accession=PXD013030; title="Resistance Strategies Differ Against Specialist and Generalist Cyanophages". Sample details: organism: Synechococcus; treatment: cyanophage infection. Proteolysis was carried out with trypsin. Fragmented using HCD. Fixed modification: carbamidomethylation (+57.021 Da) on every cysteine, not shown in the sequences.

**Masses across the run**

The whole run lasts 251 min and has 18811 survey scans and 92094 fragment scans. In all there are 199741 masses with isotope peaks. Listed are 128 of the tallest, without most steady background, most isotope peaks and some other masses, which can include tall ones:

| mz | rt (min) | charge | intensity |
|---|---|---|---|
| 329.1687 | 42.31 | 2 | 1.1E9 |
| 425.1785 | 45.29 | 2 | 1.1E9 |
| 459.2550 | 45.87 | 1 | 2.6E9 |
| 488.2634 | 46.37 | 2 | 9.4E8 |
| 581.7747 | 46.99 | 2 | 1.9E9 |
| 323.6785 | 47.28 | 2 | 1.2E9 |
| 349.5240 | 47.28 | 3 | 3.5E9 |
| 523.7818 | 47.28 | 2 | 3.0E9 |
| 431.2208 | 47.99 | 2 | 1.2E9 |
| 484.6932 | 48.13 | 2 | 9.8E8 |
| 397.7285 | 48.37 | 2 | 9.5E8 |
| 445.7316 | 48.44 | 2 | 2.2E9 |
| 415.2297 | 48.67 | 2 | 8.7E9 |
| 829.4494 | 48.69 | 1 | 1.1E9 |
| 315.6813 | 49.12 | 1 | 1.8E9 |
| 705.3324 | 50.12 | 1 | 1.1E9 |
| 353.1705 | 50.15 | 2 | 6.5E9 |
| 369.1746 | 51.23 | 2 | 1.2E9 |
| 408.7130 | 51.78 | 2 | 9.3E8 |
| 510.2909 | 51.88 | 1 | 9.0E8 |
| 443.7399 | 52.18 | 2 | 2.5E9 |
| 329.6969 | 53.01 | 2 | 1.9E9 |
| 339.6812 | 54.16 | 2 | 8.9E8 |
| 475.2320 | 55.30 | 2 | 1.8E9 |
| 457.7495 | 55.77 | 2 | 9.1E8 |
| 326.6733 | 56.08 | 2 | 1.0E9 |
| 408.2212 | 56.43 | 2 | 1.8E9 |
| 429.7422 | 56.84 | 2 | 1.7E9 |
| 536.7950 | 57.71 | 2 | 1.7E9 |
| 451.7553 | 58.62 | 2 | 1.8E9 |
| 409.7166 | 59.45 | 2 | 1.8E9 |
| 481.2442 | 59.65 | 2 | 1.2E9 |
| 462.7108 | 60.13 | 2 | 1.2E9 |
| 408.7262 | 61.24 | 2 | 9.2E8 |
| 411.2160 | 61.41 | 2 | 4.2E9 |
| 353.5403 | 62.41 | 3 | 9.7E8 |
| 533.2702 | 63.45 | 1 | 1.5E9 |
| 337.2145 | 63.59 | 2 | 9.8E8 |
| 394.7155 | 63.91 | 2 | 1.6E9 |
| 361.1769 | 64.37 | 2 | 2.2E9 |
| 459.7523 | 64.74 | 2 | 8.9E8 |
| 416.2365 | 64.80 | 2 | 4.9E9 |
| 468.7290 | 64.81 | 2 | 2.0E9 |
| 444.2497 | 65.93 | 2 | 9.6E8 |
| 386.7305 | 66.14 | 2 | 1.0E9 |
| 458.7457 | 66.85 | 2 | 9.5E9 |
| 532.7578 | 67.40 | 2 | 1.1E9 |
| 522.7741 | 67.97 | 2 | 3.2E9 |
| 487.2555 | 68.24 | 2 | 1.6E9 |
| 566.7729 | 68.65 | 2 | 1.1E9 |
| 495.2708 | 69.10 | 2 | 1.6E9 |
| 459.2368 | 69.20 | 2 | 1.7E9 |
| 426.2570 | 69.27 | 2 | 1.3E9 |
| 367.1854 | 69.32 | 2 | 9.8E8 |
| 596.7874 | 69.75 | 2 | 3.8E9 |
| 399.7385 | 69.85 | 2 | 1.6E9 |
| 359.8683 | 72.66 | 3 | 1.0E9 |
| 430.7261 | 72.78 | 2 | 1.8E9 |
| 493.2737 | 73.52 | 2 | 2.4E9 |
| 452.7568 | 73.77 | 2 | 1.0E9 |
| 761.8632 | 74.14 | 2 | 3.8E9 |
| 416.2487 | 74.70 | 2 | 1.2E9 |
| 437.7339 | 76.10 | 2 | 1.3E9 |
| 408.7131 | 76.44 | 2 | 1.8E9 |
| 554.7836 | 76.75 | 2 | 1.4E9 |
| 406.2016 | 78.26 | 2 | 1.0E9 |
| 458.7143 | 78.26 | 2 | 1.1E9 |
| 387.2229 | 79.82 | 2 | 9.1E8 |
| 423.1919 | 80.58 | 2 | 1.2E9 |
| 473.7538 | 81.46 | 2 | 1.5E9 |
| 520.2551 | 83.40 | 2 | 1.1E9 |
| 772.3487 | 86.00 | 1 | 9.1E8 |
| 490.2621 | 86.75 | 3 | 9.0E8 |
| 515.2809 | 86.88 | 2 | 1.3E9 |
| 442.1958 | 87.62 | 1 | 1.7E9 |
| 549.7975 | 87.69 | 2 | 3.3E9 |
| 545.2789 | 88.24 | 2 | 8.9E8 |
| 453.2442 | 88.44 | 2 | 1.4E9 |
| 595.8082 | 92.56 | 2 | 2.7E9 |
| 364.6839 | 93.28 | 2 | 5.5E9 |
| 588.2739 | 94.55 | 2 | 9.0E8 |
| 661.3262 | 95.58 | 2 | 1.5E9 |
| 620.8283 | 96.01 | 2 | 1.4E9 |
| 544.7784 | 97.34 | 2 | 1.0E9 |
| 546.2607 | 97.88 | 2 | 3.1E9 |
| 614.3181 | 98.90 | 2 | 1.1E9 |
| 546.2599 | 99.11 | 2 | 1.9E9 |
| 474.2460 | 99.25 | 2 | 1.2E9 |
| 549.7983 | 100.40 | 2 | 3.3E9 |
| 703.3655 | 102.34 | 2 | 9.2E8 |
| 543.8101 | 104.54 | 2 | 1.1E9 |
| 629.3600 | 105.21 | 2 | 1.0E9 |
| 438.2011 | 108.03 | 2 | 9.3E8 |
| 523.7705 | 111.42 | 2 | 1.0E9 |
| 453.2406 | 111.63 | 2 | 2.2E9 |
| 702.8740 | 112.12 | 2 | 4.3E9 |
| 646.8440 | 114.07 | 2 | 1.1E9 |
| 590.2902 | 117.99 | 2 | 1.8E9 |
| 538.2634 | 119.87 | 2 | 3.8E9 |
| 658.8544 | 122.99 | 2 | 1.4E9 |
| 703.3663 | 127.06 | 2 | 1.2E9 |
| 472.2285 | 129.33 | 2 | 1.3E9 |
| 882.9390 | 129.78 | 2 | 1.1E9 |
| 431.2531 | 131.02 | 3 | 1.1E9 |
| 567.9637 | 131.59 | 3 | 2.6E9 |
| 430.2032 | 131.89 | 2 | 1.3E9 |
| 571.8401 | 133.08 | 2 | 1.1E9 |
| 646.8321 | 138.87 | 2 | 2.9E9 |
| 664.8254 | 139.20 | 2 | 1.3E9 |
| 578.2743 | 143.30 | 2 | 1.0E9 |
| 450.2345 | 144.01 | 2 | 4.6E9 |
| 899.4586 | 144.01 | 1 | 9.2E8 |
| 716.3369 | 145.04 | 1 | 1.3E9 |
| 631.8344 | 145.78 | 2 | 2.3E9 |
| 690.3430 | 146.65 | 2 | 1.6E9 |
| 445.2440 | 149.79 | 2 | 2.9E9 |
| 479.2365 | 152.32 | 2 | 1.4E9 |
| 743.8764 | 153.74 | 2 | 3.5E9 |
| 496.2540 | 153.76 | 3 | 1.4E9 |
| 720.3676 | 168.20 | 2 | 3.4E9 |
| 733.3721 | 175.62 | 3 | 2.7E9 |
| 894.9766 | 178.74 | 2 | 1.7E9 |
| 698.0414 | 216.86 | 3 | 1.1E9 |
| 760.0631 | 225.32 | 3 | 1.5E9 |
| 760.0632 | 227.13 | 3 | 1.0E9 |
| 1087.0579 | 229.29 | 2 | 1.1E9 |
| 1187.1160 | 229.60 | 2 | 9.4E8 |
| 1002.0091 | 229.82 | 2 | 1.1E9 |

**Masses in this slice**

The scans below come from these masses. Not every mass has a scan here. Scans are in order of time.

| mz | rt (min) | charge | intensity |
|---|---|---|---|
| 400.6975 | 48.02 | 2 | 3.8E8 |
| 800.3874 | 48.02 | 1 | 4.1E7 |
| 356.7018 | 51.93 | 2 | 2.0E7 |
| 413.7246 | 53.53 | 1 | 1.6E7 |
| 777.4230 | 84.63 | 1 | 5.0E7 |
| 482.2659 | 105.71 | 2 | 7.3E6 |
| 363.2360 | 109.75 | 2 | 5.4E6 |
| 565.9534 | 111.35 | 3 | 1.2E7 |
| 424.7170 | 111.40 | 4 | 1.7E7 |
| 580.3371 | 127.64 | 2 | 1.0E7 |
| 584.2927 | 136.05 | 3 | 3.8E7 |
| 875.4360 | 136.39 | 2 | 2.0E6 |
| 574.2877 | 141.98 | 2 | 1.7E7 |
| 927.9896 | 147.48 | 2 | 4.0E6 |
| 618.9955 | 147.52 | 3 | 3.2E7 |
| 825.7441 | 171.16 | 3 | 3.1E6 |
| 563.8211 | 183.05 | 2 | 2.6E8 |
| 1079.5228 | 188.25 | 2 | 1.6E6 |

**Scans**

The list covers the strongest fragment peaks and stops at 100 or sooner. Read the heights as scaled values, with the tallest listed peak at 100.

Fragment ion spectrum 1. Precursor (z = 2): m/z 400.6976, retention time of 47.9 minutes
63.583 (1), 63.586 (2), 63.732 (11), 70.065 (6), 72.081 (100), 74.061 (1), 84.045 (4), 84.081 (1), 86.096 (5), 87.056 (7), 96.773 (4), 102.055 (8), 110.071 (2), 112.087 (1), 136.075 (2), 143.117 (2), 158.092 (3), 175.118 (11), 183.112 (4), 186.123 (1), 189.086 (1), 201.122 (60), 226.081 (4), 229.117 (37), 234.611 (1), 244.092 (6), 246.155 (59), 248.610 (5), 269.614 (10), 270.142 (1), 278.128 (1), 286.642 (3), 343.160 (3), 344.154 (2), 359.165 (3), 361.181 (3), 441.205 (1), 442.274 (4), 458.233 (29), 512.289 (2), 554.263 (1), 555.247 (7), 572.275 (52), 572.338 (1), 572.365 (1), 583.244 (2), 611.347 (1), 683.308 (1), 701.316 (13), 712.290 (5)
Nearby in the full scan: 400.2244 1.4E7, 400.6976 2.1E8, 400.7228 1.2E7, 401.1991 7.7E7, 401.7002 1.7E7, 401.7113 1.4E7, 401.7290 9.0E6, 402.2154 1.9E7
Ions assigned: {"y1 +R": 175.12, "y2 +A": 246.16, "y3 +D": 361.18, "y4 +P": 458.23, "y5 +N": 572.28, "y5 2+": 286.64, "y6 +E": 701.32, "b2 +VE": 229.12, "b3 +N": 343.16, "y1-NH3": 158.09, "y3-NH3": 344.15, "y4-NH3": 441.21, "y5-H2O": 554.26, "y5-NH3 2+": 278.13, "y6-H2O": 683.31, "a2": 201.12, "int EN-H2O": 226.08, "int EN": 244.09, "immonium P": 70.07, "immonium V": 72.08, "immonium E-H2O": 84.05, "immonium N": 87.06, "immonium E": 102.06, "immonium R-NH3": 112.09}
Candidate: VENPDAR
Confidence: 99%
Close rivals: n/a

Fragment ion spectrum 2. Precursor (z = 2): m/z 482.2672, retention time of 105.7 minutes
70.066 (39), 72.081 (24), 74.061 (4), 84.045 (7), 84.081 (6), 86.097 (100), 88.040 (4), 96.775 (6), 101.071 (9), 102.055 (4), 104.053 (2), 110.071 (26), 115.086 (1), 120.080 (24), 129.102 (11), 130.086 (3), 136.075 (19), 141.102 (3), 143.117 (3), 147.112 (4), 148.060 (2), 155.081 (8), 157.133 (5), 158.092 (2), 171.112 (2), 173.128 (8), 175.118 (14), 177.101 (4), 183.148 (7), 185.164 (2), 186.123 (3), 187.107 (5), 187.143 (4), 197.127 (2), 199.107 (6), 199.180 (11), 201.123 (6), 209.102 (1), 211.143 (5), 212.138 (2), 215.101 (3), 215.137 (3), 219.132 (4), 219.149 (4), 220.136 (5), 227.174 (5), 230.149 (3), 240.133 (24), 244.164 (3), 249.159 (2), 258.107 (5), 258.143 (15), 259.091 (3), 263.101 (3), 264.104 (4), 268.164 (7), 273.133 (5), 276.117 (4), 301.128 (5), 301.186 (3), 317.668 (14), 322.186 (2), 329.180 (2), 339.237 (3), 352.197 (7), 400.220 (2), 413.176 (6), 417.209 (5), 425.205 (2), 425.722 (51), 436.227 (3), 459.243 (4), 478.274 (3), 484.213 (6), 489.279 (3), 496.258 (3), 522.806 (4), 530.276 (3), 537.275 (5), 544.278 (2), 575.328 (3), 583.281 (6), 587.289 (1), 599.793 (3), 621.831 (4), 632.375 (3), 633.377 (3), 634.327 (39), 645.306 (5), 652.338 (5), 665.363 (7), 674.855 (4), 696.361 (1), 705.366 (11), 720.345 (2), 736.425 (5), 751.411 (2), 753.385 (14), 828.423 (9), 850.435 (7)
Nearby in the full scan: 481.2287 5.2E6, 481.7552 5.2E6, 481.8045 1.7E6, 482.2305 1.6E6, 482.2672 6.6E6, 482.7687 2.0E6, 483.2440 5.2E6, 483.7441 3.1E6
Ions assigned: {"y1 +E": 148.06, "y2 +Q": 276.12, "y3 +H": 413.18, "y4 +A": 484.21, "y5 +V": 583.28, "y6 +L": 696.36, "y7 +G": 753.39, "y8 +P": 850.44, "y8 2+": 425.72, "b2 +LP": 211.14, "b3 +G": 268.16, "y2-H2O": 258.11, "y2-NH3": 259.09, "y8-NH3 2+": 417.21, "b8-NH3 2+": 400.22, "a2": 183.15, "int GL-CO": 143.12, "int PG": 155.08, "int GL": 171.11, "int AH": 209.10, "int VAHQ": 436.23, "int PGLVAH": 575.33, "immonium P": 70.07, "immonium V": 72.08, "immonium E-H2O": 84.05, "immonium L/I": 86.10, "immonium Q": 101.07, "immonium E": 102.06, "immonium H": 110.07}
Candidate: LPGLVAHQE
Confidence: 99%
Close rivals: n/a

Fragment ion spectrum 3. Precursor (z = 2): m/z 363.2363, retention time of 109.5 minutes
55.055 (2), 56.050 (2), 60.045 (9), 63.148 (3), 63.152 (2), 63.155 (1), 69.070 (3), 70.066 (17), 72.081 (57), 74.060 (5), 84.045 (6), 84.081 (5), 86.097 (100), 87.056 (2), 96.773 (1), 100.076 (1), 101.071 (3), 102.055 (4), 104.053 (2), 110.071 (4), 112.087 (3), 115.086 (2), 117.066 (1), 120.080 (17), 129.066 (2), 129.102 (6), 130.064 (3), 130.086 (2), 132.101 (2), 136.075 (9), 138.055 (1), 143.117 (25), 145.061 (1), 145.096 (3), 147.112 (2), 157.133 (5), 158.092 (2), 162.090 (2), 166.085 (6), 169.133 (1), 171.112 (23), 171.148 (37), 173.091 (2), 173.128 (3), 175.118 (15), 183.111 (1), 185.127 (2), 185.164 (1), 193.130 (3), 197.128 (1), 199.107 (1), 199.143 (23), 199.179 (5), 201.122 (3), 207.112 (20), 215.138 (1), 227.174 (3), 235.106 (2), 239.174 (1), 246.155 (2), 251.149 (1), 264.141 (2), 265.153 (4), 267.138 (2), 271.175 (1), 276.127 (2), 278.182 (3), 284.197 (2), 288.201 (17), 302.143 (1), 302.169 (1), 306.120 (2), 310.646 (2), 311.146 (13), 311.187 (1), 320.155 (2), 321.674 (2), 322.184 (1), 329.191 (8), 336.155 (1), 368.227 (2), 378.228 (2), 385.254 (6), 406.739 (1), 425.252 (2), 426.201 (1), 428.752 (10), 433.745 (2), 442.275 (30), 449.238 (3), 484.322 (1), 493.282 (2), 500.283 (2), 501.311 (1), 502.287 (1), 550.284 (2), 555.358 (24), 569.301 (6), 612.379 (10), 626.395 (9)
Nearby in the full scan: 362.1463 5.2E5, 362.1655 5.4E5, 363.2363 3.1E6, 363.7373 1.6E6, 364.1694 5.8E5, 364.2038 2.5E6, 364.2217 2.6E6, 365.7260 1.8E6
Ions assigned: {"y1 +R": 175.12, "y2 +L": 288.20, "y3 +P": 385.25, "y4 +G": 442.28, "y5 +I": 555.36, "y5 2+": 278.18, "y6 +A": 626.40, "b2 +VA": 171.11, "b3 +I": 284.20, "y1-NH3": 158.09, "y2-NH3": 271.18, "y3-NH3": 368.23, "y4-NH3": 425.25, "a2": 143.12, "int AI-CO": 157.13, "int AI": 185.13, "immonium P": 70.07, "immonium V": 72.08, "immonium L/I": 86.10, "immonium R-NH3": 112.09}
Candidate: VAIGPLR
Confidence: 90%
Close rivals: n/a

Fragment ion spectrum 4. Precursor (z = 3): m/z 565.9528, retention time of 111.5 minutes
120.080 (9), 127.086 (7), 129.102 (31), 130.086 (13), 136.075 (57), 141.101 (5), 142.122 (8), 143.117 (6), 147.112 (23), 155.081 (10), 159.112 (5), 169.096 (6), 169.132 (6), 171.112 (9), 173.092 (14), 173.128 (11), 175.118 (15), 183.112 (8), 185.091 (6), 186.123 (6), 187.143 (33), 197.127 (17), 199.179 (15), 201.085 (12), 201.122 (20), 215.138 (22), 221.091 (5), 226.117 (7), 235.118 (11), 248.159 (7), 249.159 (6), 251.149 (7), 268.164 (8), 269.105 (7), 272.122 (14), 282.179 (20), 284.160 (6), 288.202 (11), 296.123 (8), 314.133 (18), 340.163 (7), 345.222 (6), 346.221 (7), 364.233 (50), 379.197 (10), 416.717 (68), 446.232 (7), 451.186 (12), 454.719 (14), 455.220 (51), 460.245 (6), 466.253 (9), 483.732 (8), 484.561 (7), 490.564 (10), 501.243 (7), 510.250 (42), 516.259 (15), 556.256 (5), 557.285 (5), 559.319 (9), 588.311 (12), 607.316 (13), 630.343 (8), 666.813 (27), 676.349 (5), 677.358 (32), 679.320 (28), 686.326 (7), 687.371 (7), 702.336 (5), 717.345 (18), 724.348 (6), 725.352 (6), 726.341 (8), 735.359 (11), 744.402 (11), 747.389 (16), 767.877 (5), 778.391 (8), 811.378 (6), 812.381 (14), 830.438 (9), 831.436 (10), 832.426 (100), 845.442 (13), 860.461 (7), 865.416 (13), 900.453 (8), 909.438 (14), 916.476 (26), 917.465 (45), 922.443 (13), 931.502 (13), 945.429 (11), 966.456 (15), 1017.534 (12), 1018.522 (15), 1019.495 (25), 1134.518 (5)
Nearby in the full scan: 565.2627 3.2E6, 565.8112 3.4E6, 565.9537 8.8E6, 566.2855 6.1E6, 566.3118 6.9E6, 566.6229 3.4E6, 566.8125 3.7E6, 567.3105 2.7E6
Ions assigned: {"y1 +K": 147.11, "y2 +T": 248.16, "y3 +M": 379.20, "y4 +H": 516.26, "y5 +Y": 679.32, "y5 2+": 340.16, "y6 +V": 778.39, "y7 +S": 865.42, "y8 +G": 922.44, "y9 +P": 1019.50, "y9 2+": 510.25, "y10 +D": 1134.52, "y12 2+ +PT": 666.81, "y13 3+ +H": 490.56, "b3 +ILH": 364.23, "b6 +PTD": 677.36, "b8 +PG": 831.44, "b10 +SV": 1017.53, "y1-H2O": 129.10, "y1-NH3": 130.09, "y9-H2O 2+": 501.24, "y13-H2O 2+": 726.34, "b3-H2O": 346.22, "b9-H2O": 900.45, "a2": 199.18, "int PTD-H2O": 296.12, "int PTD": 314.13, "immonium Y": 136.08}
Candidate: ILHPTDPGSVYHMTK
Confidence: 99%
Close rivals: n/a

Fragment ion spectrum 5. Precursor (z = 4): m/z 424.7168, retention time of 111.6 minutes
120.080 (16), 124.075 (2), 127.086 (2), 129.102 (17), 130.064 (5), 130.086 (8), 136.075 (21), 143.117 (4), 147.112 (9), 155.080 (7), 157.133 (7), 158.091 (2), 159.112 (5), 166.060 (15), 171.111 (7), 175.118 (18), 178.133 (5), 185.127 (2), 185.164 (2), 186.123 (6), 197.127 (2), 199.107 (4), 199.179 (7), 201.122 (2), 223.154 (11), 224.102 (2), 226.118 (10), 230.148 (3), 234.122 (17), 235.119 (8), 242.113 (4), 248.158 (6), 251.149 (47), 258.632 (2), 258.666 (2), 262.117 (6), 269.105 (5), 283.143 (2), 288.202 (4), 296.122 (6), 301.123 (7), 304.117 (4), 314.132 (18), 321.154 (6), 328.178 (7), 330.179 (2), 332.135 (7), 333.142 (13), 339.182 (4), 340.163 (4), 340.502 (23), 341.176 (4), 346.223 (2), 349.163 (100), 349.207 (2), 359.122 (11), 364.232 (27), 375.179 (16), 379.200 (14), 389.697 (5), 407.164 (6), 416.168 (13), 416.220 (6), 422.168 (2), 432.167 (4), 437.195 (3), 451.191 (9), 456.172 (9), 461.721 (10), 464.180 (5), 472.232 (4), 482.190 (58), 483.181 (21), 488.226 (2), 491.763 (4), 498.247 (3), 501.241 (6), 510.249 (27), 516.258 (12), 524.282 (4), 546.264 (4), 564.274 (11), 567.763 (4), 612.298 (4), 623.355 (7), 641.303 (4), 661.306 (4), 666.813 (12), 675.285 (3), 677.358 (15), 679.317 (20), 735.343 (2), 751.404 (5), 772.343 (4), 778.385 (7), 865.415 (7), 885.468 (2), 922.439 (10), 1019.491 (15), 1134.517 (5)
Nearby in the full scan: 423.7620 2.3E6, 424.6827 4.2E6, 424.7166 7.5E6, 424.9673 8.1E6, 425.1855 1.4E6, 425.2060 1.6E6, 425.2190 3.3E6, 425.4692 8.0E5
Same neutral mass as scan 4, in a different charge state and at about the same time. Shared peaks include that scan's y5 2+, y6, y7, y8, y9, y9 2+, y10 and y12 2+.
Ions assigned: {"y1 +K": 147.11, "y2 +T": 248.16, "y3 +M": 379.20, "y4 +H": 516.26, "y4 2+": 258.63, "y5 +Y": 679.32, "y5 2+": 340.16, "y6 +V": 778.39, "y6 2+": 389.70, "y7 +S": 865.42, "y8 +G": 922.44, "y8 2+": 461.72, "y9 +P": 1019.49, "y9 2+": 510.25, "y9 3+": 340.50, "y10 +D": 1134.52, "y10 2+": 567.76, "y12 2+ +PT": 666.81, "y13 2+ +H": 735.34, "b3 +ILH": 364.23, "b6 +PTD": 677.36, "b6 2+": 339.18, "b8 2+ +PG": 416.22, "y1-H2O": 129.10, "y1-NH3": 130.09, "y2-H2O": 230.15, "y4-H2O": 498.25, "y5-H2O": 661.31, "y9-H2O 2+": 501.24, "b3-H2O": 346.22, "b6-H2O 2+": 330.18, "a2": 199.18, "int PGS-H2O": 224.10, "int PGS": 242.11, "int PTD-H2O": 296.12, "int PTD": 314.13, "int YHM": 432.17, "int HPTD": 451.19, "int PGSVYH": 641.30, "immonium Y": 136.08}
Candidate: ILHPTDPGSVYHMTK
Confidence: 99%
Close rivals: n/a

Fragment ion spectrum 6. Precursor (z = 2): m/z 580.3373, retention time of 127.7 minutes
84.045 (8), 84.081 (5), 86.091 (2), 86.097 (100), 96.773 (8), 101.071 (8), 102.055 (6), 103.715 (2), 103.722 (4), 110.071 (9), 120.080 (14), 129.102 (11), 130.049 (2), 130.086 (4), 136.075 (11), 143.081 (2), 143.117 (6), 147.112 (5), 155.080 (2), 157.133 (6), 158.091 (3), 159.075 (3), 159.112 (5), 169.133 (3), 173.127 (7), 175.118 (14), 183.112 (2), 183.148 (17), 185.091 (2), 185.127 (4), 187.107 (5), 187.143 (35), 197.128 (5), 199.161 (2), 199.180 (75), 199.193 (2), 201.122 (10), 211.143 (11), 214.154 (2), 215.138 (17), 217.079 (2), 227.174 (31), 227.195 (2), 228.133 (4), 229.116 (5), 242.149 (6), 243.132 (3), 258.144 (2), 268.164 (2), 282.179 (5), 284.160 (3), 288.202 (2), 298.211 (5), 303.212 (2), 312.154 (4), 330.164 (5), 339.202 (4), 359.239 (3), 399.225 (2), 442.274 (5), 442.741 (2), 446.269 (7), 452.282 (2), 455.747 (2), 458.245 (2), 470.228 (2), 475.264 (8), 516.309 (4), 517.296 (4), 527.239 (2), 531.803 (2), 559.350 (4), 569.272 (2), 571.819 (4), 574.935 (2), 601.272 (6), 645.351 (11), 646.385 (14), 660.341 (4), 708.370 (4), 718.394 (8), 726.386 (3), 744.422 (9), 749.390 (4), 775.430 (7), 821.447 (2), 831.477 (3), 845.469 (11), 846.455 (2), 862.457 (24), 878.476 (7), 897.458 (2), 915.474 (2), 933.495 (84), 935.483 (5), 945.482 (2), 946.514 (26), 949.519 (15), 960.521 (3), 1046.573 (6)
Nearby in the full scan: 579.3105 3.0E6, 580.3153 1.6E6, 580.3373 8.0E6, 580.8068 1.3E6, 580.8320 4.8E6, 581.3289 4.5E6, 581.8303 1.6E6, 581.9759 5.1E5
Ions assigned: {"y1 +R": 175.12, "y2 +I": 288.20, "y3 +A": 359.24, "y4 +S": 446.27, "y5 +I": 559.35, "y6 +S": 646.39, "y7 +E": 775.43, "y8 +S": 862.46, "y9 +A": 933.50, "y10 +I": 1046.57, "b2 +II": 227.17, "b3 +A": 298.21, "y1-NH3": 158.09, "y9-H2O 2+": 458.25, "a2": 199.18, "parent-NH3 2+": 571.82, "int IA-CO": 157.13, "int AS": 159.08, "int SI-CO": 173.13, "int SI-H2O": 183.11, "int IA": 185.13, "int SI": 201.12, "int SE": 217.08, "int ESI-H2O": 312.15, "int ESI": 330.16, "immonium E-H2O": 84.05, "immonium L/I": 86.10, "immonium E": 102.06}
Candidate: IIASESISAIR
Confidence: 99%
Close rivals: n/a

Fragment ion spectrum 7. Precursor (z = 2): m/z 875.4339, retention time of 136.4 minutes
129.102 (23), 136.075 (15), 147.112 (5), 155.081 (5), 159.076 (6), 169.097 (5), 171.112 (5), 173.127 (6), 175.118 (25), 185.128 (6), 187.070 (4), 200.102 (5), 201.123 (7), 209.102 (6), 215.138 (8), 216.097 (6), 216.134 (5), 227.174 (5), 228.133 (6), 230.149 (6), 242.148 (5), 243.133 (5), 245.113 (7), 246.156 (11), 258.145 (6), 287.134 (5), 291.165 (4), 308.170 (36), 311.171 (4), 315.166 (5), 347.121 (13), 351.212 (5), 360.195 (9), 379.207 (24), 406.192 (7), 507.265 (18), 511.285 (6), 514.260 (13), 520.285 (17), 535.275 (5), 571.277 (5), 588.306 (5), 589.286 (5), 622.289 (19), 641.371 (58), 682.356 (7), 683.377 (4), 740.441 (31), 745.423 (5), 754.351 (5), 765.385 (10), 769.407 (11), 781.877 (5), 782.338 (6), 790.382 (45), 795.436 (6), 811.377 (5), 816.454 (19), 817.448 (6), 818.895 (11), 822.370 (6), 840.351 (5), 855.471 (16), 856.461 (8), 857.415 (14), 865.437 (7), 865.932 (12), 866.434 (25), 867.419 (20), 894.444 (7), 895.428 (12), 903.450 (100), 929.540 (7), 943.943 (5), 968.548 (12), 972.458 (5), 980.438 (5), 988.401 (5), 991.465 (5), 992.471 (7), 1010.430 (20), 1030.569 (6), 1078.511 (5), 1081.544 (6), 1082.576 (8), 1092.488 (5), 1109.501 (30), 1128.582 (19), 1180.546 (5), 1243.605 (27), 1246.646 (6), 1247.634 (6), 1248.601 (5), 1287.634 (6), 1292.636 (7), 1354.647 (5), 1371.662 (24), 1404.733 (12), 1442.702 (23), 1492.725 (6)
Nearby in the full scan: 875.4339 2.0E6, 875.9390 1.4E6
Ions assigned: {"y1 +R": 175.12, "y2 +A": 246.16, "y3 +N": 360.20, "y6 +PAL": 641.37, "y7 +V": 740.44, "y8 +D": 855.47, "y9 +L": 968.55, "y10 +C": 1128.58, "y11 +D": 1243.61, "y12 +Q": 1371.66, "y13 +A": 1442.70, "y14 2+ +H": 790.38, "y15 2+ +G": 818.90, "b2 +LG": 171.11, "b3 +H": 308.17, "b4 +A": 379.21, "b5 +Q": 507.27, "b6 +D": 622.29, "b9 +CLD": 1010.43, "b10 +V": 1109.50, "y12-NH3": 1354.65, "y14-NH3 2+": 781.88, "a4": 351.21, "parent-H2O 2+": 866.43, "int PA": 169.10, "int AL": 185.13, "int AQ": 200.10, "int HA": 209.10, "int LN": 228.13}
Candidate: LGHAQDCLDVPALNAR
Confidence: 99%
Close rivals: n/a

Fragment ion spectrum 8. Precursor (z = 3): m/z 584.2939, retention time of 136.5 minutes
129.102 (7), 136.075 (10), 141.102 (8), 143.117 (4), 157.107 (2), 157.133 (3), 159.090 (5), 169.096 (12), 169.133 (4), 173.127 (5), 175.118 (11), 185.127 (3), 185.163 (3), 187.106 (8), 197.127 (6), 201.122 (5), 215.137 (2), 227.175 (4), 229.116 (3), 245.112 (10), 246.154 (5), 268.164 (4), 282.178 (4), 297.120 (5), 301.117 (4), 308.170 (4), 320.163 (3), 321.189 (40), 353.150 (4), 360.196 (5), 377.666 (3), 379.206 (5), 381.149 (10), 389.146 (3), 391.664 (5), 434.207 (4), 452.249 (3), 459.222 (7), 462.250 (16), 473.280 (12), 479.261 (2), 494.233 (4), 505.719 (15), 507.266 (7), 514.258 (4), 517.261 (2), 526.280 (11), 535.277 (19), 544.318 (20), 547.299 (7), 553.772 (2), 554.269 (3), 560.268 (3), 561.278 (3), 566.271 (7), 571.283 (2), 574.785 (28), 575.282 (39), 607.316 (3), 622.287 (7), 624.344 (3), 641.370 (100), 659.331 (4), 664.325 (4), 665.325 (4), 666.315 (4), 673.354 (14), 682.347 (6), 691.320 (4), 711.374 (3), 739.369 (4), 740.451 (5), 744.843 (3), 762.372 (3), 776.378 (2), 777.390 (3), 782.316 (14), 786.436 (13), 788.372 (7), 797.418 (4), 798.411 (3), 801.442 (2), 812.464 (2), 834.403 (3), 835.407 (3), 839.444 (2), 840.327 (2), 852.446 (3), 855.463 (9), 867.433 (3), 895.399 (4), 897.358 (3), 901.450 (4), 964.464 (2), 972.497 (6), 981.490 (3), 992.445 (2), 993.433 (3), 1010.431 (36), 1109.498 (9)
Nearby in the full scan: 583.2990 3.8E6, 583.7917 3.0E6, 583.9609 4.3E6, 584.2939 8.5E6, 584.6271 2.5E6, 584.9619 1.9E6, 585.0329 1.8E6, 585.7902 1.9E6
Ions assigned: {"y1 +R": 175.12, "y2 +A": 246.15, "y3 +N": 360.20, "y4 +L": 473.28, "y5 +A": 544.32, "y6 +P": 641.37, "y6 2+": 321.19, "y8 +DV": 855.46, "b3 +LGH": 308.17, "b4 +A": 379.21, "b5 +Q": 507.27, "b6 +D": 622.29, "b7 +C": 782.32, "b7 2+": 391.66, "b8 +L": 895.40, "b9 +D": 1010.43, "b9 2+": 505.72, "b10 +V": 1109.50, "b15 2+": 788.37, "y1-H2O": 157.11, "y6-NH3": 624.34, "a2": 143.12, "int PA-CO": 141.10, "int AL-CO": 157.13, "int PA": 169.10, "int VP-CO": 169.13, "int AL": 185.13, "int VP": 197.13, "int LD-CO": 201.12, "int LD": 229.12, "int VPA": 268.16, "int PAL": 282.18, "int DCL": 389.15}
Candidate: LGHAQDCLDVPALNAR picked at isotope +1
Confidence: 99%
Close rivals: n/a

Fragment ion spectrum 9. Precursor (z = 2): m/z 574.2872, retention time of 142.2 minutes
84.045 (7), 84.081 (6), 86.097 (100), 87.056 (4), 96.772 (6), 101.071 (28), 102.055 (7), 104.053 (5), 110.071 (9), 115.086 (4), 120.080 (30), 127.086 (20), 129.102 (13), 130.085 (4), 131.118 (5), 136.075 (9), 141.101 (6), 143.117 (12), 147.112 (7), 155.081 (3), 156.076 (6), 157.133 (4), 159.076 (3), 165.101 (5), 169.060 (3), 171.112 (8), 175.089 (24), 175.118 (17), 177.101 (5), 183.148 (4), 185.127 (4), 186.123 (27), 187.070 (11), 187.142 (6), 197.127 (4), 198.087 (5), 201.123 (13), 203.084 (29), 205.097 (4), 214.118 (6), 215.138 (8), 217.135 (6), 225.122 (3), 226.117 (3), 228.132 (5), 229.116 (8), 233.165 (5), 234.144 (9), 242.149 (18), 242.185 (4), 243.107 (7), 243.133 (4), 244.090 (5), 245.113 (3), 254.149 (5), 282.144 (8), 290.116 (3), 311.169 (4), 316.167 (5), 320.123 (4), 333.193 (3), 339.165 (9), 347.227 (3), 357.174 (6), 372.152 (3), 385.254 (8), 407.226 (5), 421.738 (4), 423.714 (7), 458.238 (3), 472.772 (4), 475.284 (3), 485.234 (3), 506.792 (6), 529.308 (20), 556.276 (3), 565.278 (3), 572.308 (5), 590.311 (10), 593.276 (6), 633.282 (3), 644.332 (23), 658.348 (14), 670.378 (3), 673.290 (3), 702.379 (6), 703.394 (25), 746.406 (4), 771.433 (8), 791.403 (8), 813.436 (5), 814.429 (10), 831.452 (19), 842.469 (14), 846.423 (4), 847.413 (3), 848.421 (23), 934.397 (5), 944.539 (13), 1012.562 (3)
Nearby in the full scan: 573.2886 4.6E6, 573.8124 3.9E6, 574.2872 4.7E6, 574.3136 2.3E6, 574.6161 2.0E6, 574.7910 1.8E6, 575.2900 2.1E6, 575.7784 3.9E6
Ions assigned: {"y1 +R": 175.12, "y6": 644.33, "y7 +F": 791.40, "y8 +G": 848.42, "b2 +Q[Deamidated]G": 187.07, "b4 +LG": 357.17, "b6 +FE": 633.28, "b2-H2O": 169.06, "b3-H2O": 282.14, "b4-H2O": 339.17, "a1": 102.06, "a2": 159.08, "parent-H2O 2+": 565.28, "int GLG": 228.13, "immonium E-H2O": 84.05, "immonium L/I": 86.10, "immonium F": 120.08}
Candidate: Q[Deamidated]GLGFEGSPVR
Confidence: 98%
Close rivals: n/a

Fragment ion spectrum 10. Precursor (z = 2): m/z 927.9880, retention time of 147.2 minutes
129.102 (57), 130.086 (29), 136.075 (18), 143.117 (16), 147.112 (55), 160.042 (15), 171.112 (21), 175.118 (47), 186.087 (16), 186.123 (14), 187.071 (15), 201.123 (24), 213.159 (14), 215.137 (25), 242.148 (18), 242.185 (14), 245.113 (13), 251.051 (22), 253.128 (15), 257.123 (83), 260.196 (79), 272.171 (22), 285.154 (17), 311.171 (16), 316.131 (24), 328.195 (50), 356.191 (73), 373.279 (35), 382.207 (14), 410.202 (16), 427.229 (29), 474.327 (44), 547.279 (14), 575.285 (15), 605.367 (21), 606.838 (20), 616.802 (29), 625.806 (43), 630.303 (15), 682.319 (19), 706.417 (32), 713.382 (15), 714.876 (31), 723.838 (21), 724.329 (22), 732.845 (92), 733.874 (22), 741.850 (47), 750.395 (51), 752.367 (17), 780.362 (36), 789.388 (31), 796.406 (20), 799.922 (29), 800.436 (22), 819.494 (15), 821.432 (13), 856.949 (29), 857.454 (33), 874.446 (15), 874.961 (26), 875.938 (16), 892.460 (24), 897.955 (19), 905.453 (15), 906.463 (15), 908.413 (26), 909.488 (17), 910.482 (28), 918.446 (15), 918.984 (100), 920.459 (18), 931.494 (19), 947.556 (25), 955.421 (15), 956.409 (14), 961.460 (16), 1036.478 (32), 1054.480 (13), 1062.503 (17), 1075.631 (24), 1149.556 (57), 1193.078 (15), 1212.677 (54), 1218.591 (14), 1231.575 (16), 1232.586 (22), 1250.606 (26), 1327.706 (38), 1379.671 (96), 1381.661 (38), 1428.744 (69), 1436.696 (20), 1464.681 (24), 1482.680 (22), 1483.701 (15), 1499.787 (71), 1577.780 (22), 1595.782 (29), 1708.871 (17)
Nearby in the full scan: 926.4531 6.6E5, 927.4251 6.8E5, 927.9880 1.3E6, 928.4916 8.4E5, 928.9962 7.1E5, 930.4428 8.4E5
Ions assigned: {"y1 +K": 147.11, "y2 +L": 260.20, "y3 +I": 373.28, "y4 +T": 474.33, "y5 +M": 605.37, "y6 +T": 706.42, "y7 +L": 819.49, "y8 +Q": 947.56, "y10 +HQ": 1212.68, "y10 2+": 606.84, "y11 +D": 1327.71, "y12 +T": 1428.74, "y12 2+": 714.88, "y13 +A": 1499.79, "y13 2+": 750.40, "y14 2+ +V": 799.92, "y15 2+ +N": 856.95, "y16 2+ +A": 892.46, "b3 +AAN": 257.12, "b4 +V": 356.19, "b5 +A": 427.23, "b8 +TDH": 780.36, "b9 +Q": 908.41, "b10 +Q": 1036.48, "b11 +L": 1149.56, "b11 2+": 575.29, "b12 +T": 1250.61, "b12 2+": 625.81, "b13 +M": 1381.66, "b14 +T": 1482.68, "b14 2+": 741.85, "b15 +I": 1595.78, "b16 +L": 1708.87, "y1-H2O": 129.10, "y1-NH3": 130.09, "y2-H2O": 242.19, "b5-NH3": 410.20, "b12-H2O": 1232.59, "b12-H2O 2+": 616.80, "b13-H2O 2+": 682.32, "b14-H2O": 1464.68, "b14-H2O 2+": 732.85, "b15-H2O": 1577.78, "b15-H2O 2+": 789.39, "a4": 328.20, "a8": 752.37, "parent-H2O 2+": 918.98, "int VA-CO": 143.12, "int VA": 171.11, "int AN": 186.09, "int LT": 215.14, "int QL": 242.15, "int ANV": 285.15, "y15 2+ 13C": 857.45}
Candidate: AANVATDHQQLTMTILK
Confidence: 99%
Close rivals: n/a

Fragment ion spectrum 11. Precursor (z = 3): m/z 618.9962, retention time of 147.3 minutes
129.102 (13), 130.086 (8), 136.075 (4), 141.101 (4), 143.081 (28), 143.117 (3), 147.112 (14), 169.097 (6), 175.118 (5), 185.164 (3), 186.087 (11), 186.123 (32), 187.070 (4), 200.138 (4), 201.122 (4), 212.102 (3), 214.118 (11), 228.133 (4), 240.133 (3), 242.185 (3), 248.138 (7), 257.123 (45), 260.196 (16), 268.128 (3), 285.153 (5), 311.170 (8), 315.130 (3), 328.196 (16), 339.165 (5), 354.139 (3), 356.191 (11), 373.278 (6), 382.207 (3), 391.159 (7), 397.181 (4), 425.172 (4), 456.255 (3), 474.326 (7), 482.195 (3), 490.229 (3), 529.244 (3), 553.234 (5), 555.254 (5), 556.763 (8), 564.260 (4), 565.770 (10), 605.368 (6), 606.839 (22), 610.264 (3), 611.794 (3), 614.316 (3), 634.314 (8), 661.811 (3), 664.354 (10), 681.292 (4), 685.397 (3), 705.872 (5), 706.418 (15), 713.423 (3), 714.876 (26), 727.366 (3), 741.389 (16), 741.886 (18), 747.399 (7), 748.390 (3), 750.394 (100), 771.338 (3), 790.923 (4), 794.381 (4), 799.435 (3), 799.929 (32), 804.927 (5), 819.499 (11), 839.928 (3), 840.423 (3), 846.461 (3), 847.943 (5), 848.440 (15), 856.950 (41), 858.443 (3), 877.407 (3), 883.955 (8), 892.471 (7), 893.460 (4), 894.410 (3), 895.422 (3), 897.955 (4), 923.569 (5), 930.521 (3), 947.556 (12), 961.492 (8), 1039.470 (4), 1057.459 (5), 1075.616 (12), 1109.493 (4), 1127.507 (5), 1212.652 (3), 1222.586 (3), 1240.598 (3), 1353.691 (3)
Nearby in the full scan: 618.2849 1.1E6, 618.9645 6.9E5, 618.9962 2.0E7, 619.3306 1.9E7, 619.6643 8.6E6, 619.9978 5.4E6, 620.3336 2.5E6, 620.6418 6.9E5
Same neutral mass as scan 10, in a different charge state and at about the same time. Recurring here: that scan's y7, y8, y10 2+, y12 2+, y13 2+, y14 2+, y15 2+ and y16 2+.
Ions assigned: {"y1 +K": 147.11, "y2 +L": 260.20, "y3 +I": 373.28, "y4 +T": 474.33, "y5 +M": 605.37, "y6 +T": 706.42, "y7 +L": 819.50, "y8 +Q": 947.56, "y9 +Q": 1075.62, "y10 2+ +H": 606.84, "y11 2+ +D": 664.35, "y12 2+ +T": 714.88, "y13 2+ +A": 750.39, "y14 2+ +V": 799.93, "y15 2+ +N": 856.95, "y16 2+ +A": 892.47, "b2 +AA": 143.08, "b3 +N": 257.12, "b4 +V": 356.19, "y1-H2O": 129.10, "y1-NH3": 130.09, "y2-H2O": 242.19, "y8-NH3": 930.52, "y12-H2O 2+": 705.87, "y13-H2O 2+": 741.39, "y13-NH3 2+": 741.89, "y14-H2O 2+": 790.92, "y15-H2O 2+": 847.94, "y15-NH3 2+": 848.44, "y16-NH3 2+": 883.96, "b4-NH3": 339.17, "a4": 328.20, "int AN": 186.09, "int NV-CO": 186.12, "int NV": 214.12, "int ANV": 285.15, "int TDH": 354.14, "int TDHQ": 482.20}
Candidate: AANVATDHQQLTMTILK
Confidence: 99%
Close rivals: n/a

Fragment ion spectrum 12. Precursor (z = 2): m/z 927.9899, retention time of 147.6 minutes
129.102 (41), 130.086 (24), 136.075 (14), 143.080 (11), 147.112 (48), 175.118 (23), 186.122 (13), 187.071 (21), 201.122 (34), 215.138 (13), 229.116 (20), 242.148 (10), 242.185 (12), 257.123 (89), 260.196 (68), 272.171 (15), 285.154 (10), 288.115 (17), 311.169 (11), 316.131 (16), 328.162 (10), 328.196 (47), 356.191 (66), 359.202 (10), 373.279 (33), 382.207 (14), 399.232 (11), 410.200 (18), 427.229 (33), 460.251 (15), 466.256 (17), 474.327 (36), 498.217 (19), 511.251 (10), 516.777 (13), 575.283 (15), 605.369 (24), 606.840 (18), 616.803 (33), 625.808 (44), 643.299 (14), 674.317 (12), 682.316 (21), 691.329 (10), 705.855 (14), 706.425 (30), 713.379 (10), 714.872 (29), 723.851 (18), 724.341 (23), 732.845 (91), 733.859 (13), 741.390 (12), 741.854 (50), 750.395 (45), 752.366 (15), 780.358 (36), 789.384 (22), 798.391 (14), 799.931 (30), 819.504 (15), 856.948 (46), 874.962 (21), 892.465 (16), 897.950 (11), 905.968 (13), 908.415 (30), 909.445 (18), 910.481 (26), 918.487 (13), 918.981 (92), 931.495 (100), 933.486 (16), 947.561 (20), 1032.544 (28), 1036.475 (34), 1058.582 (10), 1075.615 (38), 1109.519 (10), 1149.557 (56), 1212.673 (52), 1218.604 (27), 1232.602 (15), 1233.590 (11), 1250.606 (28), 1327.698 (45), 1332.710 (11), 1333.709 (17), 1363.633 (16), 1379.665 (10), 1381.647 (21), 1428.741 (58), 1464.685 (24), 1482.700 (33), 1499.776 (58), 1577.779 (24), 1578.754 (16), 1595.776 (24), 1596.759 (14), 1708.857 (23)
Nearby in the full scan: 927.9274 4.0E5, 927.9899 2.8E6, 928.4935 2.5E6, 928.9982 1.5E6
Same neutral mass as scan 11, at another charge and at about the same time. The peaks in common include that scan's y8, y9, y10 2+, y12 2+, y13 2+, y14 2+, y15 2+ and y16 2+.
Ions assigned: {"y1 +K": 147.11, "y2 +L": 260.20, "y3 +I": 373.28, "y4 +T": 474.33, "y5 +M": 605.37, "y7 +LT": 819.50, "y8 +Q": 947.56, "y9 +Q": 1075.62, "y10 +H": 1212.67, "y10 2+": 606.84, "y11 +D": 1327.70, "y12 +T": 1428.74, "y12 2+": 714.87, "y13 +A": 1499.78, "y13 2+": 750.40, "y14 2+ +V": 799.93, "y15 2+ +N": 856.95, "y16 2+ +A": 892.47, "b2 +AA": 143.08, "b3 +N": 257.12, "b4 +V": 356.19, "b5 +A": 427.23, "b7 +TD": 643.30, "b8 +H": 780.36, "b9 +Q": 908.42, "b10 +Q": 1036.48, "b11 +L": 1149.56, "b11 2+": 575.28, "b12 +T": 1250.61, "b12 2+": 625.81, "b13 +M": 1381.65, "b13 2+": 691.33, "b14 +T": 1482.70, "b14 2+": 741.85, "b15 +I": 1595.78, "b15 2+": 798.39, "b16 +L": 1708.86, "y1-H2O": 129.10, "y1-NH3": 130.09, "y2-H2O": 242.19, "y9-NH3": 1058.58, "y13-H2O 2+": 741.39, "b5-NH3": 410.20, "b6-NH3": 511.25, "b12-H2O": 1232.60, "b12-NH3": 1233.59, "b12-H2O 2+": 616.80, "b13-H2O": 1363.63, "b13-H2O 2+": 682.32, "b14-H2O": 1464.69, "b14-H2O 2+": 732.85, "b15-H2O": 1577.78, "b15-NH3": 1578.75, "b15-H2O 2+": 789.38, "a4": 328.20, "a5": 399.23, "a8": 752.37, "parent-H2O 2+": 918.98, "int LT": 215.14, "int QL": 242.15, "int ANV": 285.15, "int ATD": 288.12}
Candidate: AANVATDHQQLTMTILK
Confidence: 99%
Close rivals: n/a

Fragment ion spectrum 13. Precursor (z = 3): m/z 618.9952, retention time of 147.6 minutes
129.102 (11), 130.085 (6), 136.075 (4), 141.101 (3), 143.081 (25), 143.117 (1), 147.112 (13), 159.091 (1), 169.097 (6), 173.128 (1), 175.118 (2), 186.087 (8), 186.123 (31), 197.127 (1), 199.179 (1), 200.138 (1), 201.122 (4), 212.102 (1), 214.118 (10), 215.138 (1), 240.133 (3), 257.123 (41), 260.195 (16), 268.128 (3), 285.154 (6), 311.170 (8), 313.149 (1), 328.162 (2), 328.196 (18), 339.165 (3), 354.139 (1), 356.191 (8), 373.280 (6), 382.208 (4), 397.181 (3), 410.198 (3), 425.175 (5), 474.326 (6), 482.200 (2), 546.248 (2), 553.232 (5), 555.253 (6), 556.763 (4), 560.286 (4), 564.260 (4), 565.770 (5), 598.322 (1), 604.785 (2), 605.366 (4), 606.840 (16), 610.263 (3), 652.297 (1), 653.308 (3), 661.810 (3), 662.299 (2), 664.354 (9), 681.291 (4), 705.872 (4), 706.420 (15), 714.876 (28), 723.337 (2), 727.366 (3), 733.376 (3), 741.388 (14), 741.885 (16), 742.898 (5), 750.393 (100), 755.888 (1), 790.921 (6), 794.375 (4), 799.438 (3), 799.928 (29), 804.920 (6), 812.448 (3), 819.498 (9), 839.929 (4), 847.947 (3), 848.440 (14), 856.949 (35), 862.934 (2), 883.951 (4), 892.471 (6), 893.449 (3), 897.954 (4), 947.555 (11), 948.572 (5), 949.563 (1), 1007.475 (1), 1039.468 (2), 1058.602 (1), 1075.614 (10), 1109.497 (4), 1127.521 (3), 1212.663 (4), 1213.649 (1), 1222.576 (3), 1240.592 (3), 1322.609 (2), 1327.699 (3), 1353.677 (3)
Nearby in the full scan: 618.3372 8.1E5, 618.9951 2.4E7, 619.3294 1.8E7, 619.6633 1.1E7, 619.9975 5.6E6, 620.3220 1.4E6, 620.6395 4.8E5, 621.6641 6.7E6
Same neutral mass as scan 12, in a different charge state and at about the same time. The peaks in common include scan 12's y10, y10 2+, y11, y12 2+, y13 2+, y14 2+, y15 2+ and y16 2+.
Ions assigned: {"y1 +K": 147.11, "y2 +L": 260.20, "y3 +I": 373.28, "y4 +T": 474.33, "y5 +M": 605.37, "y6 +T": 706.42, "y7 +L": 819.50, "y8 +Q": 947.56, "y9 +Q": 1075.61, "y10 +H": 1212.66, "y10 2+": 606.84, "y11 +D": 1327.70, "y11 2+": 664.35, "y12 2+ +T": 714.88, "y13 2+ +A": 750.39, "y14 2+ +V": 799.93, "y15 2+ +N": 856.95, "y16 2+ +A": 892.47, "b2 +AA": 143.08, "b3 +N": 257.12, "b4 +V": 356.19, "y1-H2O": 129.10, "y1-NH3": 130.09, "y10-NH3 2+": 598.32, "y12-H2O 2+": 705.87, "y13-H2O 2+": 741.39, "y13-NH3 2+": 741.89, "y14-H2O 2+": 790.92, "y15-H2O 2+": 847.95, "y15-NH3 2+": 848.44, "y16-NH3 2+": 883.95, "b4-NH3": 339.17, "b5-NH3": 410.20, "a4": 328.20, "int AN": 186.09, "int NV-CO": 186.12, "int LT-H2O": 197.13, "int NV": 214.12, "int LT": 215.14, "int ANV": 285.15, "int TDH": 354.14, "int ATDH": 425.18, "int TDHQ": 482.20}
Candidate: AANVATDHQQLTMTILK
Confidence: 99%
Close rivals: n/a

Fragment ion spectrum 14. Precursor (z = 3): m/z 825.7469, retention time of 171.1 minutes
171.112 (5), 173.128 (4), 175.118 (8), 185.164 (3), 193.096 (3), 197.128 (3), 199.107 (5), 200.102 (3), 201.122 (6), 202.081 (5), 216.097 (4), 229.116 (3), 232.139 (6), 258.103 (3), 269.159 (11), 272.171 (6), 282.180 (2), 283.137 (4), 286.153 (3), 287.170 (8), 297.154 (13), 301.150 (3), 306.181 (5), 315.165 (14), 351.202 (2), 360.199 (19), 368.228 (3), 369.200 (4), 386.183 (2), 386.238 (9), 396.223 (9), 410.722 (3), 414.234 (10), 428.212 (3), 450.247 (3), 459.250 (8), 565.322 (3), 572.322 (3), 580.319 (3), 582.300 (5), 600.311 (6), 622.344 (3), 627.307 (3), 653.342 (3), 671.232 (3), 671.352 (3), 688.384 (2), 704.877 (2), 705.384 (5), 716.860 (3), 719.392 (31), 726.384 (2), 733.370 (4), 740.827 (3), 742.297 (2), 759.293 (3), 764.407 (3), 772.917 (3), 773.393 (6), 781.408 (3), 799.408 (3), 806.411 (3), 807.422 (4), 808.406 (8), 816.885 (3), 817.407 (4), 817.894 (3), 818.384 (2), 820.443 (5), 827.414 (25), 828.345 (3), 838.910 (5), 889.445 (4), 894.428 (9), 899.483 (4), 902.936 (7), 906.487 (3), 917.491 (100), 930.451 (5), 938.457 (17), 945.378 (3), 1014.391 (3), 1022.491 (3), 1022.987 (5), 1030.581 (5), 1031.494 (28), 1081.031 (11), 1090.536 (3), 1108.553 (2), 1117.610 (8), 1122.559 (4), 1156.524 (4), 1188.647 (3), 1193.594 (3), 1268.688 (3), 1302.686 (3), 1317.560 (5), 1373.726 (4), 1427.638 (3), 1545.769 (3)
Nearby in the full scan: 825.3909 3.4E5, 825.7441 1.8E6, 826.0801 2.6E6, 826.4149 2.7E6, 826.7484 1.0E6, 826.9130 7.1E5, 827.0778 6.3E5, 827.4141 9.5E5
Ions assigned: {"y1 +R": 175.12, "y2 +G": 232.14, "y3 +H": 369.20, "y5 +PV": 565.32, "y6 +G": 622.34, "y7 +P": 719.39, "y7 2+": 360.20, "y8 +T": 820.44, "y8 2+": 410.72, "y9 +P": 917.49, "y9 2+": 459.25, "y10 +I": 1030.58, "y11 +S": 1117.61, "y12 +A": 1188.65, "y13 +N": 1302.69, "y14 +A": 1373.73, "y16 +GD": 1545.77, "y16 2+": 773.39, "y17 2+ +M": 838.91, "y18 2+ +Q": 902.94, "y19 2+ +A": 938.46, "y20 2+ +W": 1031.49, "y21 2+ +V": 1081.03, "b3 +GGS": 202.08, "b4 +I": 315.17, "b5 +V": 414.23, "b6 +W": 600.31, "b7 +A": 671.35, "b8 +Q": 799.41, "b9 +M": 930.45, "y9-H2O": 899.48, "y9-H2O 2+": 450.25, "y18-NH3 2+": 894.43, "y20-H2O 2+": 1022.49, "y20-NH3 2+": 1022.99, "b4-H2O": 297.15, "b5-H2O": 396.22, "b6-H2O": 582.30, "b7-H2O": 653.34, "b15-H2O": 1427.64, "a4": 287.17, "a5": 386.24, "int PT-CO": 171.11, "int SI-CO": 173.13, "int PV": 197.13, "int PT": 199.11, "int AQ": 200.10, "int SI": 201.12, "int VW": 286.15, "int PGPV": 351.20, "int WAQ": 386.18}
Candidate: GGSIVWAQMGDANASIPTPGPVHGR
Confidence: 99%
Close rivals: n/a

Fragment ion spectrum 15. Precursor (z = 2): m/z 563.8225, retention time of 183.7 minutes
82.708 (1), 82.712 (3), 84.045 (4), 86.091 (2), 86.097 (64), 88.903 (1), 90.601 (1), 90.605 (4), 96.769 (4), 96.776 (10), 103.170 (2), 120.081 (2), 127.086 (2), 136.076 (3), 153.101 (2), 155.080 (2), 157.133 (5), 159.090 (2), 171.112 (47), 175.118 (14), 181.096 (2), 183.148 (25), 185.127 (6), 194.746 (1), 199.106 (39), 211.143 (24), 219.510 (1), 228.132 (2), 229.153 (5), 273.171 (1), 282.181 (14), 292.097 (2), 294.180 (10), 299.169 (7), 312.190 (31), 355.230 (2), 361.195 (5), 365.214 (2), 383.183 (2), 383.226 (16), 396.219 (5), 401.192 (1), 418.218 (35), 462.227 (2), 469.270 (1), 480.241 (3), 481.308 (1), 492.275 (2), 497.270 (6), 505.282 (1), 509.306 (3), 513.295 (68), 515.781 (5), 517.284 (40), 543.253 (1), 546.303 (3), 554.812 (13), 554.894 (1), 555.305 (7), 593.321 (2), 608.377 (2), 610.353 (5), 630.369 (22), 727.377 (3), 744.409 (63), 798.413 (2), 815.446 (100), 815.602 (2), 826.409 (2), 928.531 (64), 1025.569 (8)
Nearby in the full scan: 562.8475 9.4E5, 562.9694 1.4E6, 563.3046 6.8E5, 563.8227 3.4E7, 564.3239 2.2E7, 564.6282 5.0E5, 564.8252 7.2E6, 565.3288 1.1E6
Ions assigned: {"y1 +R": 175.12, "y2 +W": 361.20, "y3 +G": 418.22, "y4 +V": 517.28, "y5 +L": 630.37, "y6 +N": 744.41, "y7 +A": 815.45, "y8 +L": 928.53, "y9 2+ +P": 513.30, "b2 +TP": 199.11, "b3 +L": 312.19, "b4 +A": 383.23, "b5 +N": 497.27, "b6 +L": 610.35, "y3-NH3": 401.19, "y6-NH3": 727.38, "y7-NH3": 798.41, "b2-H2O": 181.10, "b3-H2O": 294.18, "b4-H2O": 365.21, "b5-NH3": 480.24, "b6-NH3": 593.32, "a2": 171.11, "a4": 355.23, "parent-H2O 2+": 554.81, "parent-NH3 2+": 555.31, "int LA-CO": 157.13, "int PL-CO": 183.15, "int LA": 185.13, "int PL": 211.14, "int NL": 228.13, "int PLA": 282.18, "int LAN": 299.17, "int PLANL": 509.31, "int PLANLV": 608.38, "immonium L/I": 86.10, "immonium W": 159.09}
Candidate: TPLANLVGWR
Confidence: 99%
Close rivals: n/a

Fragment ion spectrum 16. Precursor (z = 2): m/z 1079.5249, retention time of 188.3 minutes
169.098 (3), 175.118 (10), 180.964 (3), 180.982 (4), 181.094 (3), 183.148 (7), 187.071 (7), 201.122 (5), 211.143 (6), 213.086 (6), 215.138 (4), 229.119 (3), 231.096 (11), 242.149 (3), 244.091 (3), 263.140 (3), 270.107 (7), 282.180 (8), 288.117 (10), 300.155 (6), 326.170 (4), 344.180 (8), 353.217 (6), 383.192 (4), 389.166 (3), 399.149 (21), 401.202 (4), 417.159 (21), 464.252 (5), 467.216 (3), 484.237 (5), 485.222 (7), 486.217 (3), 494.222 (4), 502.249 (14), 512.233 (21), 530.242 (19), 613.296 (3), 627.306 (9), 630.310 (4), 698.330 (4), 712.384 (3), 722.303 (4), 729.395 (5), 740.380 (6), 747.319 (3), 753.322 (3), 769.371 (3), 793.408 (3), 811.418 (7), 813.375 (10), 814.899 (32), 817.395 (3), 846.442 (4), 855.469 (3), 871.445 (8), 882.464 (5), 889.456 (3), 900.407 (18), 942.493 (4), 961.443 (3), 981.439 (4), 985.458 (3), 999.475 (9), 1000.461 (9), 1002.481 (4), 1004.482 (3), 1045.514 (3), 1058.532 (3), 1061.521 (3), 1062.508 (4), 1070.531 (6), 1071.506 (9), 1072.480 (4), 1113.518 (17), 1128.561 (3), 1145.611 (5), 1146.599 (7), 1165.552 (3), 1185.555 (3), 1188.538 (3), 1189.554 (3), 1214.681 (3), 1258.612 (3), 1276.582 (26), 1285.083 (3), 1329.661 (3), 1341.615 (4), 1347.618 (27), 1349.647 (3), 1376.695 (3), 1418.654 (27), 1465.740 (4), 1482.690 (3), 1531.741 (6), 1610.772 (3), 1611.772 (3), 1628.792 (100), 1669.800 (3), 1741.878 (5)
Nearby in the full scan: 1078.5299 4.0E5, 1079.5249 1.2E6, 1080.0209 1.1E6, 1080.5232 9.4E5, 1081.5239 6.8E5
Ions assigned: {"y4": 464.25, "y7 +GEY": 813.38, "y8 +S": 900.41, "y9 +V": 999.48, "y10 +N": 1113.52, "y11 +Y": 1276.58, "y12 +A": 1347.62, "y13 +A": 1418.65, "y15 +PI": 1628.79, "y15 2+": 814.90, "y16 +L": 1741.88, "y16 2+": 871.45, "b3 +GE[Methyl]S": 288.12, "b4 +E": 417.16, "b5 +L": 530.24, "b7 +PI": 740.38, "b8 +A": 811.42, "b10 +AY": 1045.51, "y15-H2O": 1610.77, "y15-NH3": 1611.77, "b3-H2O": 270.11, "b4-H2O": 399.15, "b5-H2O": 512.23, "b8-H2O": 793.41, "a4": 389.17, "a5": 502.25, "a7": 712.38, "int LP-CO": 183.15, "int GE": 187.07, "int LP": 211.14, "int E[Methyl]S-H2O": 213.09, "int E[Methyl]S": 231.10, "int PIA": 282.18, "int PIAA": 353.22}
Candidate: GE[Methyl]SELPIAAYNVSGEYAM[Oxidation]VK
Confidence: 60%
Close rivals: n/a

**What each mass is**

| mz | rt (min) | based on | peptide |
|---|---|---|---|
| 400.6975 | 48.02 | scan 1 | VENPDAR |
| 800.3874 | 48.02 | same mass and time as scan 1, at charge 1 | VENPDAR |
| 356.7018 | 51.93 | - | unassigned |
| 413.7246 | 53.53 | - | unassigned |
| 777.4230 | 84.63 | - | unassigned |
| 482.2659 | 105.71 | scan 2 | LPGLVAHQE |
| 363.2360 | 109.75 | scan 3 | VAIGPLR |
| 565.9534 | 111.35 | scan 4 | ILHPTDPGSVYHMTK |
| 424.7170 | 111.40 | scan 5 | ILHPTDPGSVYHMTK |
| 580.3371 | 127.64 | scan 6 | IIASESISAIR |
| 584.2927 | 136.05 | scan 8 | LGHAQDCLDVPALNAR picked at isotope +1 |
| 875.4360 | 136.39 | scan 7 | LGHAQDCLDVPALNAR |
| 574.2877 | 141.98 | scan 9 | Q[Deamidated]GLGFEGSPVR |
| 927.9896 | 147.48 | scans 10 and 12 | AANVATDHQQLTMTILK |
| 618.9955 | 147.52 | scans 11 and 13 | AANVATDHQQLTMTILK |
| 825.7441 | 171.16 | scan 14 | GGSIVWAQMGDANASIPTPGPVHGR |
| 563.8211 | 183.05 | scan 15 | TPLANLVGWR |
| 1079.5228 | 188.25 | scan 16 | GE[Methyl]SELPIAAYNVSGEYAM[Oxidation]VK (uncertain) |